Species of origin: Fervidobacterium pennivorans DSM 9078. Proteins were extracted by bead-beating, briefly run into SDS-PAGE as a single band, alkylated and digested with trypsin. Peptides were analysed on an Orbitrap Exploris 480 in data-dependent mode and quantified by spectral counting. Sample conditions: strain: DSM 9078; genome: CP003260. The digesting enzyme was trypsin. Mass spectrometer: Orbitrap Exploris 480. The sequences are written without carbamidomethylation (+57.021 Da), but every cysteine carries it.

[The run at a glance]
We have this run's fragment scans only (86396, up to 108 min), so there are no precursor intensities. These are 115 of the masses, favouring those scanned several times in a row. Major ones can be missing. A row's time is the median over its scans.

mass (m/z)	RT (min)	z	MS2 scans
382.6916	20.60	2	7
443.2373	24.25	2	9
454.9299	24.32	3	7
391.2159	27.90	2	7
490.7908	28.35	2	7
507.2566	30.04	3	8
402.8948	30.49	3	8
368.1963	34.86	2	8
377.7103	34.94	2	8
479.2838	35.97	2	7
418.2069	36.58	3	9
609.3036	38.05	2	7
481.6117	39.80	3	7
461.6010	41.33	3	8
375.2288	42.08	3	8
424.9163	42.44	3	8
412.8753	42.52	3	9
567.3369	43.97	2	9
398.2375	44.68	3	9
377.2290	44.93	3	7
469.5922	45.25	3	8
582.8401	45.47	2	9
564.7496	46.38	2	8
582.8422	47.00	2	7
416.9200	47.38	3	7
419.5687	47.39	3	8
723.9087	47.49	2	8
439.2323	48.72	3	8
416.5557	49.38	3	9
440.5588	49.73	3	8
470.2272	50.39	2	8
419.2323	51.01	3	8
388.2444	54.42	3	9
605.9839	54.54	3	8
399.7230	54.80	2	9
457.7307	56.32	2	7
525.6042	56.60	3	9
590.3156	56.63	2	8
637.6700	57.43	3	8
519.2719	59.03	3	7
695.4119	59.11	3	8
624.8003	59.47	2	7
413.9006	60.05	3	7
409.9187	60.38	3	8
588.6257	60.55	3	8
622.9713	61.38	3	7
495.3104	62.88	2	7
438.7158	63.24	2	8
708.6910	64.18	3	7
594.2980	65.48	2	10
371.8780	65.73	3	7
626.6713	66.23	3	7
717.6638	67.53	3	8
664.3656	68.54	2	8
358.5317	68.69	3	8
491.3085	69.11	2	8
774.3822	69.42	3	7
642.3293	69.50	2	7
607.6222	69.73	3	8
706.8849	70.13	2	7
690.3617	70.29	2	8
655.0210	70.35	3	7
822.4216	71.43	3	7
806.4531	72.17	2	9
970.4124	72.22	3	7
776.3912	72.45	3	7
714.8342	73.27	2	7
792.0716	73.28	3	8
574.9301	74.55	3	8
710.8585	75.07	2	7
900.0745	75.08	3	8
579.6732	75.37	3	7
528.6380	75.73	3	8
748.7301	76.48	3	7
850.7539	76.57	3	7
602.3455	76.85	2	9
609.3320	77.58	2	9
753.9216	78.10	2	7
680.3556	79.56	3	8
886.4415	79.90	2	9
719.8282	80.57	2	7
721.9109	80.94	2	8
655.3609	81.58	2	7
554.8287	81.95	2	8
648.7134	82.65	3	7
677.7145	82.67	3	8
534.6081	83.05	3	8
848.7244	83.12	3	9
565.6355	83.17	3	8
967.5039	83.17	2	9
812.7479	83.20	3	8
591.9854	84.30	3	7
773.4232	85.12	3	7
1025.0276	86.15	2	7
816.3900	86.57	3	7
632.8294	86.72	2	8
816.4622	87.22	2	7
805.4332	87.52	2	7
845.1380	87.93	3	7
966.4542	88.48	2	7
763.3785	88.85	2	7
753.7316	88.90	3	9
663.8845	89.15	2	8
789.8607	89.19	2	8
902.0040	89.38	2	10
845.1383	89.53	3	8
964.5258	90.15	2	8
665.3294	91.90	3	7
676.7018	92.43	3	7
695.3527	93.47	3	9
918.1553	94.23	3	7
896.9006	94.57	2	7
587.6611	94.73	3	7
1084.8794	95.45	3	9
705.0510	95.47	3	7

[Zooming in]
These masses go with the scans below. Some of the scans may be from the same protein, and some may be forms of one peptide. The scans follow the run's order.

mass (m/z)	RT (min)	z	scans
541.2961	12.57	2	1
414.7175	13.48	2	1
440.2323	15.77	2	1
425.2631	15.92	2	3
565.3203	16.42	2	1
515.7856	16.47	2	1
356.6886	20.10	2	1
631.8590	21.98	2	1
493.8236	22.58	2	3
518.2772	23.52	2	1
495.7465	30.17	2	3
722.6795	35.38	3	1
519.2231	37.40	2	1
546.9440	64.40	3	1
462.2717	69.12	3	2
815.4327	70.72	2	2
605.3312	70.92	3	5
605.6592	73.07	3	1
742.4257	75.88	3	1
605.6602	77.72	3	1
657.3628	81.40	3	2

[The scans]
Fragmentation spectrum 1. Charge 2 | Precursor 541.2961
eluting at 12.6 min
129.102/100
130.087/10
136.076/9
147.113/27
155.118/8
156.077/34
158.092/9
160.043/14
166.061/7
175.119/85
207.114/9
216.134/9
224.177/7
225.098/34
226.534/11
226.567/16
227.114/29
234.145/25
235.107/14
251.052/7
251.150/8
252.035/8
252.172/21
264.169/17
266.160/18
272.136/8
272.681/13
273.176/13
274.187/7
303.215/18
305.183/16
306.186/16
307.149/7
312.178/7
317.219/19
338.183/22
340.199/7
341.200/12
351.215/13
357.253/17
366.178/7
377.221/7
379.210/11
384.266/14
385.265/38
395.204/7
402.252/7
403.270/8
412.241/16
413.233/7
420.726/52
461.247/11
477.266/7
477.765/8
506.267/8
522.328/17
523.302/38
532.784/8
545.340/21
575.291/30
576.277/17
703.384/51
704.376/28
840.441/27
Candidates, best first:
* GAIHKNQASR, 0.95
Interpreted peaks:
- y1, 175.119
- y7(2+), 420.726
- y6, 703.384
- y5, 575.291
- y7, 840.441
- a4, 351.215
- y4, 461.247
- b4, 379.210
- y1-NH3, 158.092
- y8(2+) M+1, 477.765
- prec-NH3(2+), 532.784
- y8(2+), 477.266

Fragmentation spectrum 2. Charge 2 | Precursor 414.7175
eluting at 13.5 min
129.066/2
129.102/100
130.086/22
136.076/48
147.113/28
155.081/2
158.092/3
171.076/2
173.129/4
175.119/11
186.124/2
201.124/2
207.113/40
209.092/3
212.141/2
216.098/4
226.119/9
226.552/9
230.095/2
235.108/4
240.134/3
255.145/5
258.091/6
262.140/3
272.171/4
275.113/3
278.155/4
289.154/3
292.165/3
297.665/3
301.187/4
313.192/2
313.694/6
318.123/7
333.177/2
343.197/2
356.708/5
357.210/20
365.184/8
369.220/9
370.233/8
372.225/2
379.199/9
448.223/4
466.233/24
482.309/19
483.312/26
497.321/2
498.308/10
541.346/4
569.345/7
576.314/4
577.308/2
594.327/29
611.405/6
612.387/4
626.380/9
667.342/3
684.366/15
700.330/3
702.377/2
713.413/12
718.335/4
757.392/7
Candidates, best first:
* AYKTSMK, 0.99
Interpreted peaks:
- y1-H2O, 129.102
- Y immonium, 136.076
- a2, 207.113
- y5, 594.327
- y1, 147.113
- y4, 466.233
- y1-NH3, 130.086
- y6(2+), 379.199
- y3, 365.184
- y6, 757.392
- y2, 278.155
- y5-H2O, 576.314
- y4-H2O, 448.223
- b2, 235.108
- y5(2+), 297.665
- y5-NH3(2+), 289.154

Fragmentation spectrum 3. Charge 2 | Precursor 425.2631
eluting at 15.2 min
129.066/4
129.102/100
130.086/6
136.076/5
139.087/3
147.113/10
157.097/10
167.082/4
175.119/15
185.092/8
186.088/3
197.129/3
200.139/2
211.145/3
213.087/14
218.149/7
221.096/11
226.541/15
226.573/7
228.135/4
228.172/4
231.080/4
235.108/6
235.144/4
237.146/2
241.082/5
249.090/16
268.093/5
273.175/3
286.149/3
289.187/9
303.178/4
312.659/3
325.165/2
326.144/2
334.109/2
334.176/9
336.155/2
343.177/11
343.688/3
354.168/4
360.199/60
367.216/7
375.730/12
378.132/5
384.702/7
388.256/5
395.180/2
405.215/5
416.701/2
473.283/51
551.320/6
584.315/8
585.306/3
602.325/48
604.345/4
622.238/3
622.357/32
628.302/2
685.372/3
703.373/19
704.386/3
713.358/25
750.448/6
Candidates, best first:
* VKAYVAAK, 0.99
Interpreted peaks:
- y1-H2O, 129.102
- y6, 622.357
- y7(2+), 375.730
- y1, 147.113
- y3, 289.187
- y7-NH3(2+), 367.216
- y2, 218.149
- y5, 551.320
- y7, 750.448
- y1-NH3, 130.086
- Y immonium, 136.076
- y4, 388.256
- b2, 228.172
- b2-NH3, 211.145
- y2-H2O, 200.139
Probable co-eluting peptide: M(ox)TEIGQR, 2+, precursor 425.71. Ions: y1 175.119, b2 249.090, y2 303.178, y3 360.199, b3 378.132, y4 473.283, y5 602.325, y6 703.373

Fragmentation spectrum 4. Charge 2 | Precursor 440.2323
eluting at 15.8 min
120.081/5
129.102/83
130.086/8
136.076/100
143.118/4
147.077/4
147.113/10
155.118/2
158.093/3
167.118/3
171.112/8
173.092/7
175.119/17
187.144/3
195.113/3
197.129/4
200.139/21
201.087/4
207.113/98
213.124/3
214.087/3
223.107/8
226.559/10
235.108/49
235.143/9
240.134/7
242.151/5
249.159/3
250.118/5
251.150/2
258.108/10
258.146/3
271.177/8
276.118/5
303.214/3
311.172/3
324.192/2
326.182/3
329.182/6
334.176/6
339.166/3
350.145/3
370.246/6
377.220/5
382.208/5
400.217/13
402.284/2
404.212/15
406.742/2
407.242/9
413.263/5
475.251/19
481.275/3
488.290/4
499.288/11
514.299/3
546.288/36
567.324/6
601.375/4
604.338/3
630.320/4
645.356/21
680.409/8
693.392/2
Candidates, best first:
* AYVAAKEQ, 0.99
Interpreted peaks:
- Y immonium, 136.076
- a2, 207.113
- b2, 235.108
- y5, 546.288
- internal AK, 200.139
- y6, 645.356
- y4, 475.251
- y3, 404.212
- internal AAKE, 400.217
- y2-H2O, 258.108
- internal VA, 171.112
- internal AAK, 271.177
- internal KE-H2O, 240.134
- b3, 334.176
- internal AKE, 329.182
- internal VAAK, 370.246
- y2, 276.118
- internal VAA, 242.151
- internal VA-CO, 143.118
- y1, 147.077
- internal KE, 258.146
- b6, 604.338
- internal AKE-H2O, 311.172

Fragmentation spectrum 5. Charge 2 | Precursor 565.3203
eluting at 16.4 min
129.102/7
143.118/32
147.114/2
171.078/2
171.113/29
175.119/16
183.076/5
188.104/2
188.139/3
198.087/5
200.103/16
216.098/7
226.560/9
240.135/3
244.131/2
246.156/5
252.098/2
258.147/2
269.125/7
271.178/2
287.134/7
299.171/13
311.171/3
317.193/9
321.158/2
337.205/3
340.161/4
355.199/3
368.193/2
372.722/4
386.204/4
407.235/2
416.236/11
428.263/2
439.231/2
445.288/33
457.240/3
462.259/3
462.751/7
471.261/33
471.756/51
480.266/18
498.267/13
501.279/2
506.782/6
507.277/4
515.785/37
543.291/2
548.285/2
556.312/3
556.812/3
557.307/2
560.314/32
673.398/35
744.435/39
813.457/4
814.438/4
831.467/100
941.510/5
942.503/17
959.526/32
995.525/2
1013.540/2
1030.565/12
Candidates, best first:
* VAQSAIDKAAR, 0.99
Interpreted peaks:
- y8, 831.467
- y9-NH3(2+), 471.756
- y7, 744.435
- y10(2+), 515.785
- y6, 673.398
- y4, 445.288
- y9-H2O(2+), 471.261
- y9, 959.526
- y5, 560.314
- a2, 143.118
- b2, 171.113
- y9(2+), 480.266
- y9-NH3, 942.503
- internal AQ, 200.103
- y1, 175.119
- b3, 299.171
- y10, 1030.565
- y8(2+), 416.236
- y3, 317.193
- internal QS, 216.098
- internal AQS, 287.134
- internal AQS-H2O, 269.125
- y10-H2O(2+), 506.782
- internal QS-H2O, 198.087
- y9-H2O, 941.510
- y2, 246.156
- b4, 386.204
- y8-NH3, 814.438
- y7(2+), 372.722
- y10-NH3(2+), 507.277
- b5, 457.240
- prec-H2O(2+) M+1, 556.812
- y6(2+), 337.205
- prec-H2O(2+), 556.312
- b4-H2O, 368.193
- internal DK, 244.131
- y5-NH3, 543.291
- y10-NH3, 1013.540
- internal QS-CO, 188.104
- a3, 271.178
- b5-H2O, 439.231
- y4-NH3, 428.263

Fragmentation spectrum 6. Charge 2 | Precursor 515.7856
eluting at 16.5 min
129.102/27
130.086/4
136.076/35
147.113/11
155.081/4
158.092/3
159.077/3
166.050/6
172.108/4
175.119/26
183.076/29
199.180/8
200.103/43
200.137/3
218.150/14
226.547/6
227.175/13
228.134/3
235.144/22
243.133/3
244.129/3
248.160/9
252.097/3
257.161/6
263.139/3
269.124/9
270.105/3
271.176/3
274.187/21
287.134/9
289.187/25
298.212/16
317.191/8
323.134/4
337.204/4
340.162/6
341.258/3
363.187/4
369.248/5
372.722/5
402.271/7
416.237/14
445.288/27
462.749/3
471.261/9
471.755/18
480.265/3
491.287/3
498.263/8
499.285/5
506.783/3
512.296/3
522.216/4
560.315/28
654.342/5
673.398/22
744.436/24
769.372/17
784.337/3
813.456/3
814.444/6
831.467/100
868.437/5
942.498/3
Against scan 5, this peptide measures about 99.07 Da lighter. Shared peaks include that scan's y5, y6, y6(2+), y7, y7(2+), y8, y8(2+) and y9(2+). Moved by the same mass: that scan's b3 to 200.103 (b2 here), b4 to 287.134 (b3 here).
Candidates, best first:
* AQSAIDKAAR, 0.99
Interpreted peaks:
- y8, 831.467
- b2, 200.103
- b2-NH3, 183.076
- y5, 560.315
- y4, 445.288
- y1, 175.119
- y7, 744.436
- y6, 673.398
- y9-NH3(2+), 471.755
- y8(2+), 416.237
- b3, 287.134
- b5, 471.261
- b3-H2O, 269.124
- y3, 317.191
- b4-H2O, 340.162
- y8-NH3, 814.444
- y7(2+), 372.722
- y6(2+), 337.204
- a2, 172.108
- y9-NH3, 942.498
- prec-H2O(2+), 506.783
- y9(2+), 480.265
- internal DK, 244.129
- y8-H2O, 813.456
- b3-NH3, 270.105
- internal SA, 159.077
- internal KAA, 271.176
- y1-NH3, 158.092

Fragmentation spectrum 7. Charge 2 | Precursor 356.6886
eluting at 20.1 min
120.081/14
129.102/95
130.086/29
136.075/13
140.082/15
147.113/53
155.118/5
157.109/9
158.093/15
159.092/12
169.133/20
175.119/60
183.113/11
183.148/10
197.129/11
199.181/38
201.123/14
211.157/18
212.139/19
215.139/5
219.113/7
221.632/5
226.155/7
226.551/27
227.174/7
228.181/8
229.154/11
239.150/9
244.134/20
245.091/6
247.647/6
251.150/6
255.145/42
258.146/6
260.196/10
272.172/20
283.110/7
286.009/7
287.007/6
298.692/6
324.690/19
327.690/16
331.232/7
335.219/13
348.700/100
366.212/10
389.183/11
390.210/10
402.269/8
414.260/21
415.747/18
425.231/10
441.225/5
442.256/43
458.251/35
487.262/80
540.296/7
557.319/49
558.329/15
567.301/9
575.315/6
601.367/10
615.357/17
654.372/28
Candidates, best first: unknown

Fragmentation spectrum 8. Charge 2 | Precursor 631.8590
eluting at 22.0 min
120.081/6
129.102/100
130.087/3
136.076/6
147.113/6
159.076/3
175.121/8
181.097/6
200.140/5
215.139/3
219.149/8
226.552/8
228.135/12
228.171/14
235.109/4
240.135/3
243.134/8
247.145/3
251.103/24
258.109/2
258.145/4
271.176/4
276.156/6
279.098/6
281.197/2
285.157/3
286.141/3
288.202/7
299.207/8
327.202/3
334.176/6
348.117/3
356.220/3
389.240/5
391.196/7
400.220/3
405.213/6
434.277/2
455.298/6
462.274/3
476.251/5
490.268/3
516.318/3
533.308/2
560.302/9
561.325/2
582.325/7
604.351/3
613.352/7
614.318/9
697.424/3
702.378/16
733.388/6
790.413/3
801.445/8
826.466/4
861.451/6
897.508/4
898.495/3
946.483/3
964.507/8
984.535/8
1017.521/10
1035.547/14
Compared with scan 3, this peptide measures about 413.19 Da heavier. Recurring here: scan 3's b2. Shifted by that mass: scan 3's y1 to 560.302 (y5 here), y3 to 702.378 (y7 here), y4 to 801.445 (y8 here), y5 to 964.507 (y9 here), y6 to 1035.547 (y10 here).
Candidates, best first:
* VKAYVAAKEQGV, 0.99
Interpreted peaks:
- y7, 702.378
- b2, 228.171
- y10, 1035.547
- y6-NH3, 614.318
- y5, 560.302
- y9, 964.507
- y8, 801.445
- b3, 299.207
- y11(2+), 582.325
- internal AYVA, 405.213
- internal AYV, 334.176
- Y immonium, 136.076
- internal AAK, 271.176
- y3-NH3, 286.141
- b4, 462.274
- internal AAKE, 400.220
- y3-H2O, 285.157
- b3-H2O, 281.197
- a4, 434.277

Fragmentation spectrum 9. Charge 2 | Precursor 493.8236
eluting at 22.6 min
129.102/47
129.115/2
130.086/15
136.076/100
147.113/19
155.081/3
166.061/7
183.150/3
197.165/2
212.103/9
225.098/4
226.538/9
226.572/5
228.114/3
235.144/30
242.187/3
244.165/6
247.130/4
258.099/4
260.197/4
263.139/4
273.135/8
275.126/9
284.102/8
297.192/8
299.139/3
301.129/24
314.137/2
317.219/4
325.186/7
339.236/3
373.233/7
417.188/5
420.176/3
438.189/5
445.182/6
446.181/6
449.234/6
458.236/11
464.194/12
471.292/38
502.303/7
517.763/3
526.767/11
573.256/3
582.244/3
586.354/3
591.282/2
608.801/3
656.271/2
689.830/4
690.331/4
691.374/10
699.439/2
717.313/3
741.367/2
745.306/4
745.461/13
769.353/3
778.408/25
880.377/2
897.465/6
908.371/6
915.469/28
Candidates, best first:
* KLPIKYPK, 0.90
Interpreted peaks:
- Y immonium, 136.076
- y1-H2O, 129.102
- y1, 147.113
- y1-NH3, 130.086
- y6, 745.461
- internal PIKY, 502.303
- y6(2+), 373.233
- y2, 244.165
- b2, 242.187
- b3, 339.236
Probable co-eluting peptide: VYYHHSGYPGGLK, 3+, precursor 493.25. Ions: y2 260.197, b2 263.139, y3 317.219, y5 471.292, y7 691.374, y8 778.408, y9 915.469

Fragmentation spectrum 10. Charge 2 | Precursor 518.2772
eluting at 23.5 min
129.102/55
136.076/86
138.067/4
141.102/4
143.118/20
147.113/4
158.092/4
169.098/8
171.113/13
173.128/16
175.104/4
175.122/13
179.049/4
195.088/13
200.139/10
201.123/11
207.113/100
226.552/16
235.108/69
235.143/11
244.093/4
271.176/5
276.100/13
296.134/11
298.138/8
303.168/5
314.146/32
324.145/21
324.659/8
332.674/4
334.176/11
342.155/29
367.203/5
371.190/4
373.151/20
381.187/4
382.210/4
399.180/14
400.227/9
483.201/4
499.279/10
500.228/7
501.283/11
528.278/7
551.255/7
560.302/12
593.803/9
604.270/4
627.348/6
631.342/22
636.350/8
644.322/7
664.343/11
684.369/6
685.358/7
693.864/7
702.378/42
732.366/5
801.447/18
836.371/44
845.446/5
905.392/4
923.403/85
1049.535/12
Relative to scan 4, the neutral mass is about 156.09 Da heavier. The peaks in common include that scan's b2 and b3. Moved by the same mass: that scan's y1 to 303.168 (y3 here), y3 to 560.302 (y5 here), y4 to 631.342 (y6 here), y5 to 702.378 (y7 here), y6 to 801.447 (y8 here).
Candidates, best first:
* AYVAAKEQGV, 0.99
Interpreted peaks:
- a2, 207.113
- Y immonium, 136.076
- b2, 235.108
- y7, 702.378
- y6, 631.342
- y8, 801.447
- y5, 560.302
- b3, 334.176
- y7-NH3, 685.358
- y7-H2O, 684.369
- internal AAK, 271.176
- y3, 303.168

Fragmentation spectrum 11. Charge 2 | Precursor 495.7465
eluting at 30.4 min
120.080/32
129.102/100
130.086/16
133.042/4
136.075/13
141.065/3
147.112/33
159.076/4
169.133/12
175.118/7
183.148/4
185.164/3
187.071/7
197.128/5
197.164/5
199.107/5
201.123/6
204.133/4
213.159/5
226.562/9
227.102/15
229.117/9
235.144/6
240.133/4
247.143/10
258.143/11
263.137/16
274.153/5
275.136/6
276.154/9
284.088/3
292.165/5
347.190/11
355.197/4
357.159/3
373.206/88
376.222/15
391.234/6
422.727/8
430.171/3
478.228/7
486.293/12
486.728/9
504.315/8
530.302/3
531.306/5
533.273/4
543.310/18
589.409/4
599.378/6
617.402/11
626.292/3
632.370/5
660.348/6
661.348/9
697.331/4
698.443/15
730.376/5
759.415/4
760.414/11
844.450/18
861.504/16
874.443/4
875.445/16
Candidates, best first:
* QGDFPVAEK, 0.99
Interpreted peaks:
- y1-H2O, 129.102
- y1, 147.112
- F immonium, 120.080
- y5, 543.310
- y1-NH3, 130.086
- y2-H2O, 258.143
- y3, 347.190
- y2, 276.154
- b7-H2O, 697.331
- b3-NH3, 284.088
- b4-H2O, 430.171
- b6-H2O, 626.292
Probable co-eluting peptide: KYVIIPEK, 2+, precursor 495.30. Ions: b2 292.165, y3 373.206, b3 391.234, y4 486.293, b4 504.315, y5 599.378, b5 617.402, y6 698.443, y7 861.504

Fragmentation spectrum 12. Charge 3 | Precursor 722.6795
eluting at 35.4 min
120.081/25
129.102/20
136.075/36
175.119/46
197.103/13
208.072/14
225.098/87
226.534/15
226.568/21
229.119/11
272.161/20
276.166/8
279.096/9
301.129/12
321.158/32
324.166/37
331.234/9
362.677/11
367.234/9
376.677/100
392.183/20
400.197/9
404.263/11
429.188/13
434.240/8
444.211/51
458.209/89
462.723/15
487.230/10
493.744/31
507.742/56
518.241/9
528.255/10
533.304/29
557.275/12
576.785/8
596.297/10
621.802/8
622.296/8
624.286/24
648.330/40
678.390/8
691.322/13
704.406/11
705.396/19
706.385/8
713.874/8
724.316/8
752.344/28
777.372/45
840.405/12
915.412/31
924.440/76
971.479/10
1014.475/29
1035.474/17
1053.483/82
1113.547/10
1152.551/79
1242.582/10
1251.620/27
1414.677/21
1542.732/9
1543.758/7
Candidates, best first:
* SHVYHQYVVEFEDEKTR, 0.99
Interpreted peaks:
- b6(2+), 376.677
- b7(2+), 458.209
- b2, 225.098
- y8, 1053.483
- y9, 1152.551
- y7, 924.440
- b8(2+), 507.742
- y1, 175.119
- y6, 777.372
- y5, 648.330
- b3, 324.166
- Y immonium, 136.075
- b7, 915.412
- y4, 533.304
- b8, 1014.475
- b6, 752.344
- y10, 1251.620
- F immonium, 120.081
- b5, 624.286
- y11, 1414.677
- y8-H2O, 1035.474
- y7(2+), 462.723
- a2, 197.103
- internal YHQ, 429.188
- internal YH, 301.129
- y13(2+), 840.405
- b9(2+), 557.275
- y3, 404.263
- internal VE, 229.119
- internal VYHQ, 528.255
- b4, 487.230
- y15(2+), 971.479
- b10, 1242.582
- b9, 1113.547
- a5, 596.297
- internal HVY, 400.197
- y8-H2O(2+), 518.241
- y12, 1542.732
- b10(2+), 621.802
- y9(2+), 576.785
- y2, 276.166

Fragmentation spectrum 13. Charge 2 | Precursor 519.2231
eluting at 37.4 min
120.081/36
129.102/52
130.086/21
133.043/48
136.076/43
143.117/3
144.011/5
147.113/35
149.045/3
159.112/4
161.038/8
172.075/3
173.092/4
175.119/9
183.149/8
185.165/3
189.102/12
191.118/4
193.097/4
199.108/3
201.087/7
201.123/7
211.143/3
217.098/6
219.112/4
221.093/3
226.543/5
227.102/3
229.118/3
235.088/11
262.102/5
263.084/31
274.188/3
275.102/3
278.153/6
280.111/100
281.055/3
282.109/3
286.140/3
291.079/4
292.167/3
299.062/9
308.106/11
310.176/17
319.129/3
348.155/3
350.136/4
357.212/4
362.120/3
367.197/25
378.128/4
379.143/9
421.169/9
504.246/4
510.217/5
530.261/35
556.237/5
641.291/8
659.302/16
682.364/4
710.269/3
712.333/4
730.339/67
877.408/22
Candidates, best first:
* CFAEYGYK, 0.99
Interpreted peaks:
- a2, 280.111
- y6, 730.339
- y1-H2O, 129.102
- a1, 133.043
- Y immonium, 136.076
- F immonium, 120.081
- y4, 530.261
- y1, 147.113
- y3, 367.197
- y7, 877.408
- y1-NH3, 130.086
- y2, 310.176
- y5, 659.302
- b2, 308.106
- internal AEYG, 421.169
- b3, 379.143
- y5-H2O, 641.291
- internal AE, 201.087
- prec-H2O(2+), 510.217
- y6-H2O, 712.333
- internal FA-CO, 191.118
- internal EYG, 350.136
- internal AE-CO, 173.092
- internal FA, 219.112
- internal YG-CO, 193.097
- internal FAE, 348.155
- internal YG, 221.093
- y2-H2O, 292.167

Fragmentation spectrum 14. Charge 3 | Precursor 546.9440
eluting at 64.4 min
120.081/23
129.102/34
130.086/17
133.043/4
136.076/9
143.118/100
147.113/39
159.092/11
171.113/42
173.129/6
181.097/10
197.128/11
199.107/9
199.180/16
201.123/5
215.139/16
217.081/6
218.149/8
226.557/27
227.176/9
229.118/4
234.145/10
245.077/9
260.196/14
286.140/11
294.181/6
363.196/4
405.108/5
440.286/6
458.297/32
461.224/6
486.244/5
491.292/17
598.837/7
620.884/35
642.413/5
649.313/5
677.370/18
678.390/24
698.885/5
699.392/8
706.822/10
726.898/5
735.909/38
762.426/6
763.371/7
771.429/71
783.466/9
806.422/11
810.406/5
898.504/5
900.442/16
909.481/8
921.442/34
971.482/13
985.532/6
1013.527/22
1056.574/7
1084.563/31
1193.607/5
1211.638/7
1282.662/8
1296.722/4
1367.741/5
Candidates, best first: unknown

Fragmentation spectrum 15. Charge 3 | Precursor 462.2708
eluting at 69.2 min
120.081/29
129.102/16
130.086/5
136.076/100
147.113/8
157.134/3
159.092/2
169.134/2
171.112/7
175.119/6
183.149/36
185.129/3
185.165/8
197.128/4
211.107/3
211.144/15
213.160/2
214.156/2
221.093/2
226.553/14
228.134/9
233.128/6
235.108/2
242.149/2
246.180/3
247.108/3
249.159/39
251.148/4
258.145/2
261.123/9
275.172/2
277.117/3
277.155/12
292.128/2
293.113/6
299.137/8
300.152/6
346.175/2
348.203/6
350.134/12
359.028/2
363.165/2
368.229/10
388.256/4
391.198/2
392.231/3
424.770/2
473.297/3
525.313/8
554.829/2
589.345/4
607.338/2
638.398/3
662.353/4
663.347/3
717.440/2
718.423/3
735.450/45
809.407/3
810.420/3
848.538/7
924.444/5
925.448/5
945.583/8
Candidates, best first:
* LYYPLPLHLQK, 0.99
Interpreted peaks:
- Y immonium, 136.076
- y6, 735.450
- a2, 249.159
- internal PL-CO, 183.149
- y1-H2O, 129.102
- internal PL, 211.144
- b2, 277.155
- y6(2+), 368.229
- internal YP, 261.123
- y8, 945.583
- y4, 525.313
- y1, 147.113
- y7, 848.538
- internal PLH, 348.203
- internal YP-CO, 233.128
- y1-NH3, 130.086
- internal PLHLQ, 589.345
- internal LH, 251.148
- y3, 388.256
- y8(2+), 473.297
- y5, 638.398
- y6-NH3, 718.423
- y2-NH3, 258.145
- internal LQ, 242.149
- y9(2+), 554.829
- y2, 275.172
- y7(2+), 424.770
- internal LQ-CO, 214.156

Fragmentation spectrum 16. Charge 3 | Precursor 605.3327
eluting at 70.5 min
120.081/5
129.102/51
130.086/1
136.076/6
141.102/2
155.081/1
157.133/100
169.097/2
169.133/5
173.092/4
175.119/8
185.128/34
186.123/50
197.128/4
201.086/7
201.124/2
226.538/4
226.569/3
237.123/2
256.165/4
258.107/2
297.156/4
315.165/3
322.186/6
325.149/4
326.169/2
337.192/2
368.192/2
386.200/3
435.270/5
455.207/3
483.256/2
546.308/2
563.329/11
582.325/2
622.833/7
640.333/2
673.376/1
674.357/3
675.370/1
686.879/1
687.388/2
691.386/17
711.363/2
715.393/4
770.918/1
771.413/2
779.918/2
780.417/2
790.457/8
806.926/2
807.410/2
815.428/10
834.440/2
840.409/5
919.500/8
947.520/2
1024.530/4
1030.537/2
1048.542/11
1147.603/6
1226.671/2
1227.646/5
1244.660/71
Candidates, best first:
* AIAEGKPVEEVQQLFR, 0.50
* ALAEGKPVEEVQQLFR, 0.50
The sequence fits with Ile and with Leu.
Interpreted peaks (first sequence):
- a2, 157.133
- y10, 1244.660
- internal GK, 186.123
- b2, 185.128
- y5, 691.386
- y8, 1048.542
- y4, 563.329
- y14(2+), 815.428
- y1, 175.119
- y7, 919.500
- y6, 790.457
- internal AE, 201.086
- y10(2+), 622.833
- y2, 322.186
- y9, 1147.603
- F immonium, 120.081
- internal PV-CO, 169.133
- y3, 435.270
- y10-NH3, 1227.646
- b3, 256.165
- internal AE-CO, 173.092
- internal PV, 197.128
- b10, 1024.530
- internal EGK-H2O, 297.156
- y12(2+), 715.393
- y5-NH3, 674.357
- internal AEGK, 386.200
- internal EGK, 315.165
- internal PVE, 326.169
- y13(2+) M+1, 780.417
- internal AEG, 258.107
- y14-NH3(2+), 806.926
- y13(2+), 779.918
- y4-NH3, 546.308
- y8-H2O, 1030.537
- y11(2+), 686.879

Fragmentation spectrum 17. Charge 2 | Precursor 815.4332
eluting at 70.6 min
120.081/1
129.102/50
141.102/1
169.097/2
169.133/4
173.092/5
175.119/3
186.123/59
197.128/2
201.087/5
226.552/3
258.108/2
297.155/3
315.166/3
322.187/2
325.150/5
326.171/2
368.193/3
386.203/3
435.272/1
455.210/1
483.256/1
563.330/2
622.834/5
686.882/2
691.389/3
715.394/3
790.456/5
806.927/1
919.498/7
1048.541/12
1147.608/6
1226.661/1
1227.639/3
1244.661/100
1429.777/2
Candidates, best first:
* AEGKPVEEVQQLFR, 0.99
Interpreted peaks:
- y10, 1244.661
- internal GK, 186.123
- y8, 1048.541
- y7, 919.498
- y9, 1147.608
- b2, 201.087
- y10(2+), 622.834
- a2, 173.092
- y6, 790.456
- internal PV-CO, 169.133
- internal EGK-H2O, 297.155
- y1, 175.119
- y5, 691.389
- b4-H2O, 368.193
- y10-NH3, 1227.639
- y12(2+), 715.394
- b4, 386.203
- internal EGK, 315.166
- internal PV, 197.128
- b3, 258.108
- y11(2+), 686.882
- y2, 322.187
- y12, 1429.777
- internal PVE, 326.171
- y4, 563.330
- internal PVEE, 455.210
- y10-H2O, 1226.661
- y3, 435.272
- b5, 483.256
- F immonium, 120.081
- prec-NH3(2+), 806.927

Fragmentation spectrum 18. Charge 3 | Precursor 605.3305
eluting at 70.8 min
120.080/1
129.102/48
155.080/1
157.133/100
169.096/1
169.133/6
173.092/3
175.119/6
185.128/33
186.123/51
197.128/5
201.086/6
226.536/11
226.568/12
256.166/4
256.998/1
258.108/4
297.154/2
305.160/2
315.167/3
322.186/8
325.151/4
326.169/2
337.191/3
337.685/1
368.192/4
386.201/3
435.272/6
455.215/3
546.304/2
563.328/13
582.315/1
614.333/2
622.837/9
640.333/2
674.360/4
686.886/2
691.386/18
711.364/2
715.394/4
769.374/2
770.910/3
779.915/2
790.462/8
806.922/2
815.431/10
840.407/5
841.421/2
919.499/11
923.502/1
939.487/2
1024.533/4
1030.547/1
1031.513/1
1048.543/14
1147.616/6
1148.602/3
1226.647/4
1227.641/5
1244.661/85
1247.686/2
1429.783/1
Candidates, best first:
* AIAEGKPVEEVQQLFR, 0.50
* ALAEGKPVEEVQQLFR, 0.50
The sequence fits with Ile and with Leu.
Interpreted peaks (first sequence):
- a2, 157.133
- y10, 1244.661
- internal GK, 186.123
- b2, 185.128
- y5, 691.386
- y8, 1048.543
- y4, 563.328
- y7, 919.499
- y14(2+), 815.431
- y10(2+), 622.837
- y6, 790.462
- y2, 322.186
- internal PV-CO, 169.133
- y3, 435.272
- y1, 175.119
- y9, 1147.616
- internal AE, 201.086
- y10-NH3, 1227.641
- internal PV, 197.128
- y12(2+), 715.394
- b3, 256.166
- y10-H2O, 1226.647
- b10, 1024.533
- y5-NH3, 674.360
- internal AEG, 258.108
- internal PVEE, 455.215
- y13-H2O(2+), 770.910
- internal AE-CO, 173.092
- internal AEGK, 386.201
- internal EGK, 315.167
- y13(2+), 779.915
- internal EGK-H2O, 297.154
- y11(2+), 686.886
- y4-NH3, 546.304
- internal PVE, 326.169
- y14-NH3(2+), 806.922
- y2-NH3, 305.160
- F immonium, 120.080
- y5-NH3(2+), 337.685
- y12, 1429.783
- y8-NH3, 1031.513

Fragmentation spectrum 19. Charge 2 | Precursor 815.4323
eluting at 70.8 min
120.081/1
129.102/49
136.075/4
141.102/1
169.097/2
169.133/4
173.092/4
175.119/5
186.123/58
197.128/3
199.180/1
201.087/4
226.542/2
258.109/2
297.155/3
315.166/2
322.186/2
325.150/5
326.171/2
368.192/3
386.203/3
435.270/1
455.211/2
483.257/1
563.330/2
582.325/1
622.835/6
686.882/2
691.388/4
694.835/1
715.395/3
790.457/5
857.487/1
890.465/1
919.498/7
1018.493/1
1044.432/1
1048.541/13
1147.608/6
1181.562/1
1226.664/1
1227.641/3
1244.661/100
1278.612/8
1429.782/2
Same precursor as scan 17 and at about the same time. Recurring here: that scan's y7, y8, y9, y10, y10(2+), y11(2+), y12 and y12(2+).
Candidates, best first:
* AEGKPVEEVQQLFR, 0.99
Interpreted peaks:
- y10, 1244.661
- internal GK, 186.123
- y8, 1048.541
- y7, 919.498
- y9, 1147.608
- y10(2+), 622.835
- y1, 175.119
- y6, 790.457
- b2, 201.087
- a2, 173.092
- internal PV-CO, 169.133
- y5, 691.388
- internal EGK-H2O, 297.155
- y12(2+), 715.395
- b4-H2O, 368.192
- y10-NH3, 1227.641
- b4, 386.203
- internal PV, 197.128
- internal EGK, 315.166
- b3, 258.109
- y11(2+), 686.882
- y4, 563.330
- y12, 1429.782
- y2, 322.186
- internal PVEE, 455.211
- internal PVE, 326.171
- b5, 483.257
- F immonium, 120.081
- b6, 582.325
- y3, 435.270

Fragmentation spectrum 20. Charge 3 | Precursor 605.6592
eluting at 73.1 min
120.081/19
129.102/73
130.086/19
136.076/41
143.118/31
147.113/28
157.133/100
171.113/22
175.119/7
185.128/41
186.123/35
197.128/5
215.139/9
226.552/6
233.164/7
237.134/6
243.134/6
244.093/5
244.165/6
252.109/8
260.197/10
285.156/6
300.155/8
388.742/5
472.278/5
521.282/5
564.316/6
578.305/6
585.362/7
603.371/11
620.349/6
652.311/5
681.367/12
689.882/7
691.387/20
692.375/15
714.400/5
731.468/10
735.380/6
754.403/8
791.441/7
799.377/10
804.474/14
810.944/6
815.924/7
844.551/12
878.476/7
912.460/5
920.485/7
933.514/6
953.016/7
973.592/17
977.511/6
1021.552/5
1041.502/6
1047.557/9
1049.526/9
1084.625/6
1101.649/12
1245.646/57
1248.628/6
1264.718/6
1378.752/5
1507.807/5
Candidates, best first:
* AIAEGKPVEEVQQ(deam)LFR, 0.45
* ALAEGKPVEEVQQ(deam)LFR, 0.45
The sequence fits with Ile and with Leu.
Interpreted peaks (first sequence):
- a2, 157.133
- y10, 1245.646
- b2, 185.128
- F immonium, 120.081
- y5, 692.375
- y8, 1049.526
- y1, 175.119
- y7, 920.485
- y14(2+), 815.924
- y6, 791.441
- y4, 564.316

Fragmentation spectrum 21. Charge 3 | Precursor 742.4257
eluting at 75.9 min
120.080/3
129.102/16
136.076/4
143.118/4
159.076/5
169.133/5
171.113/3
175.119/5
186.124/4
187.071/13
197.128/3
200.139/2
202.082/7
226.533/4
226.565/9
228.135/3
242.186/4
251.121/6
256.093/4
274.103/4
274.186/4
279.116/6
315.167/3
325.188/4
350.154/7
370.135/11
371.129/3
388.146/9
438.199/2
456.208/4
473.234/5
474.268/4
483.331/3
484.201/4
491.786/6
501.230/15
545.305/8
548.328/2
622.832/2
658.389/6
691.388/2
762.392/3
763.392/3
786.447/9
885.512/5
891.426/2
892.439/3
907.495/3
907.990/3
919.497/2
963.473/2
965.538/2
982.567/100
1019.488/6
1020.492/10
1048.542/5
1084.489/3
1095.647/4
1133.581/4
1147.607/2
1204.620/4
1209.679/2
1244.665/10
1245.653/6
Candidates, best first:
* AVLKAIAEGKPVEEVQQLFR, 0.45
* AVLKALAEGKPVEEVQQLFR, 0.45
The sequence fits with Ile and with Leu.
Interpreted peaks (first sequence):
- y10, 1244.665
- y1, 175.119
- y8, 1048.542
- a2, 143.118
- y16(2+) M+1, 907.990
- b2, 171.113
- y16(2+), 907.495
- b5, 483.331
- F immonium, 120.080
- y5, 691.388
- y9, 1147.607
- y7, 919.497
- y10(2+), 622.832

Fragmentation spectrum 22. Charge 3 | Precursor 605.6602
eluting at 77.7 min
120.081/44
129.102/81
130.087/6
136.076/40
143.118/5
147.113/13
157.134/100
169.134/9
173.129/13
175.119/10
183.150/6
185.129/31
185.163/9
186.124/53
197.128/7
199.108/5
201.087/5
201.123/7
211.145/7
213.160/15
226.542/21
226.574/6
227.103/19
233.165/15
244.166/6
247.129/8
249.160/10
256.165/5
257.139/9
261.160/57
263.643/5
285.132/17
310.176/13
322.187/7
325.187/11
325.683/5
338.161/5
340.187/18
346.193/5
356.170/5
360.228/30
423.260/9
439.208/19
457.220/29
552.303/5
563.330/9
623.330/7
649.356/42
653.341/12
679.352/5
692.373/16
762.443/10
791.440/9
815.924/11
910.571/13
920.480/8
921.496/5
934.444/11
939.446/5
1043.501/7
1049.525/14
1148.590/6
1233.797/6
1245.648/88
Candidates, best first:
* AIAEGKPVEEVQ(deam)QLFR, 0.50
* ALAEGKPVEEVQ(deam)QLFR, 0.50
The sequence fits with Ile and with Leu.
Interpreted peaks (first sequence):
- a2, 157.134
- y10, 1245.648
- F immonium, 120.081
- b2, 185.129
- y5, 692.373
- y8, 1049.525
- b7-H2O(2+), 325.187
- y14(2+), 815.924
- y1, 175.119
- y4, 563.330
- y6, 791.440
- y7, 920.480
- y10(2+), 623.330
- y2, 322.187
- y9, 1148.590
- b3, 256.165

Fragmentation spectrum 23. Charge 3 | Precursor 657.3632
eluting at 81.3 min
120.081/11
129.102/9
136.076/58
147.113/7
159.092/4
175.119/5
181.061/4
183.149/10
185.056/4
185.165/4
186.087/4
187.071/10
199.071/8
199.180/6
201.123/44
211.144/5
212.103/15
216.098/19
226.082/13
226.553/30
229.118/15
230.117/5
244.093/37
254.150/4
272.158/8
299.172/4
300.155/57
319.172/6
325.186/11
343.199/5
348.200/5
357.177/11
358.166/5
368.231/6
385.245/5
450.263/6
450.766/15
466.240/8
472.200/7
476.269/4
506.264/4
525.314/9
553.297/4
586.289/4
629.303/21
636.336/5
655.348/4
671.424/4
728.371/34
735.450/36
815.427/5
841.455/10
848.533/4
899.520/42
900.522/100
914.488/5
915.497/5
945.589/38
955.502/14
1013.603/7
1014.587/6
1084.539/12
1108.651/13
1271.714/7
Against scan 15, this peptide measures about 585.28 Da heavier. Recurring here: that scan's y1, y4, y6, y6(2+), y7 and y8.
Candidates, best first:
* NEIGTALYYPLPLHLQK, 0.99
Interpreted peaks:
- Y immonium, 136.076
- internal EIG, 300.155
- y8, 945.589
- b2, 244.093
- y6, 735.450
- a2, 216.098
- y9, 1108.651
- b2-H2O, 226.082
- b3, 357.177
- y1-H2O, 129.102
- y4, 525.314
- internal IGT, 272.158
- y1, 147.113
- y10, 1271.714
- y6(2+), 368.231
- internal PLH, 348.200
- internal IGTA, 343.199
- internal PLPLHL, 671.424
- internal IGT-H2O, 254.150
- y7, 848.533
Probable co-eluting peptide: DIENIVYFGSR, 2+, precursor 656.83. Ions: y1 175.119, b2 229.118, y3 319.172, y4 466.240, b4 472.200, y5 629.303, y6 728.371, y7 841.455, y8 955.502, y9 1084.539

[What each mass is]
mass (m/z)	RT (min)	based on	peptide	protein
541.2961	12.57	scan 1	GAIHKNQASR	rpsT
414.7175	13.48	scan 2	AYKTSMK	rpsT
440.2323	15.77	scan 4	AYVAAKEQ	rpsT
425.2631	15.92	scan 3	VKAYVAAK	rpsT
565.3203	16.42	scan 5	VAQSAIDKAAR	rpsT
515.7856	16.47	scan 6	AQSAIDKAAR	rpsT
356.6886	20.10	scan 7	unknown	-
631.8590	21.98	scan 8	VKAYVAAKEQGV	rpsT
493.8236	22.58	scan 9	KLPIKYPK	PLP-dependent enzyme possibly involved in cell wall biogenesis (H9UB33)
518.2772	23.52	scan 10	AYVAAKEQGV	rpsT
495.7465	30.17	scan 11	QGDFPVAEK	PLP-dependent enzyme possibly involved in cell wall biogenesis (H9UB33)
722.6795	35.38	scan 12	SHVYHQYVVEFEDEKTR	PLP-dependent enzyme possibly involved in cell wall biogenesis (H9UB33)
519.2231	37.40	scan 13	CFAEYGYK	PLP-dependent enzyme possibly involved in cell wall biogenesis (H9UB33)
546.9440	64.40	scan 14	unknown	-
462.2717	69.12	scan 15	LYYPLPLHLQK	PLP-dependent enzyme possibly involved in cell wall biogenesis (H9UB33)
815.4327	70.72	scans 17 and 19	AEGKPVEEVQQLFR	rpsT
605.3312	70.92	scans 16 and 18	AIAEGKPVEEVQQLFR (I or L uncertain)	rpsT
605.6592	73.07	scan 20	AIAEGKPVEEVQQ(deam)LFR (I or L uncertain)	rpsT
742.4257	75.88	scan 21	AVLKAIAEGKPVEEVQQLFR (I or L uncertain)	rpsT
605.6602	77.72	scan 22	AIAEGKPVEEVQ(deam)QLFR (I or L uncertain)	rpsT
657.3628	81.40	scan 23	NEIGTALYYPLPLHLQK	PLP-dependent enzyme possibly involved in cell wall biogenesis (H9UB33)

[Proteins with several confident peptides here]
- Scans 1, 2, 3, 4, 5, 6, 8, 10, 16, 17, 18, 19, 20, 21 and 22: 11 peptides of Small ribosomal subunit protein bS20 (rpsT, H9UAG1). These scans cover residues 23-29, 34-64, 67-76 and 85-96 of its 96 residues.
- Scans 9, 11, 12, 13, 15 and 23: 6 peptides of PLP-dependent enzyme possibly involved in cell wall biogenesis (Ferpe_0596, H9UB33). These scans cover residues 272-279, 287-303 and 313-346 of its 376 residues.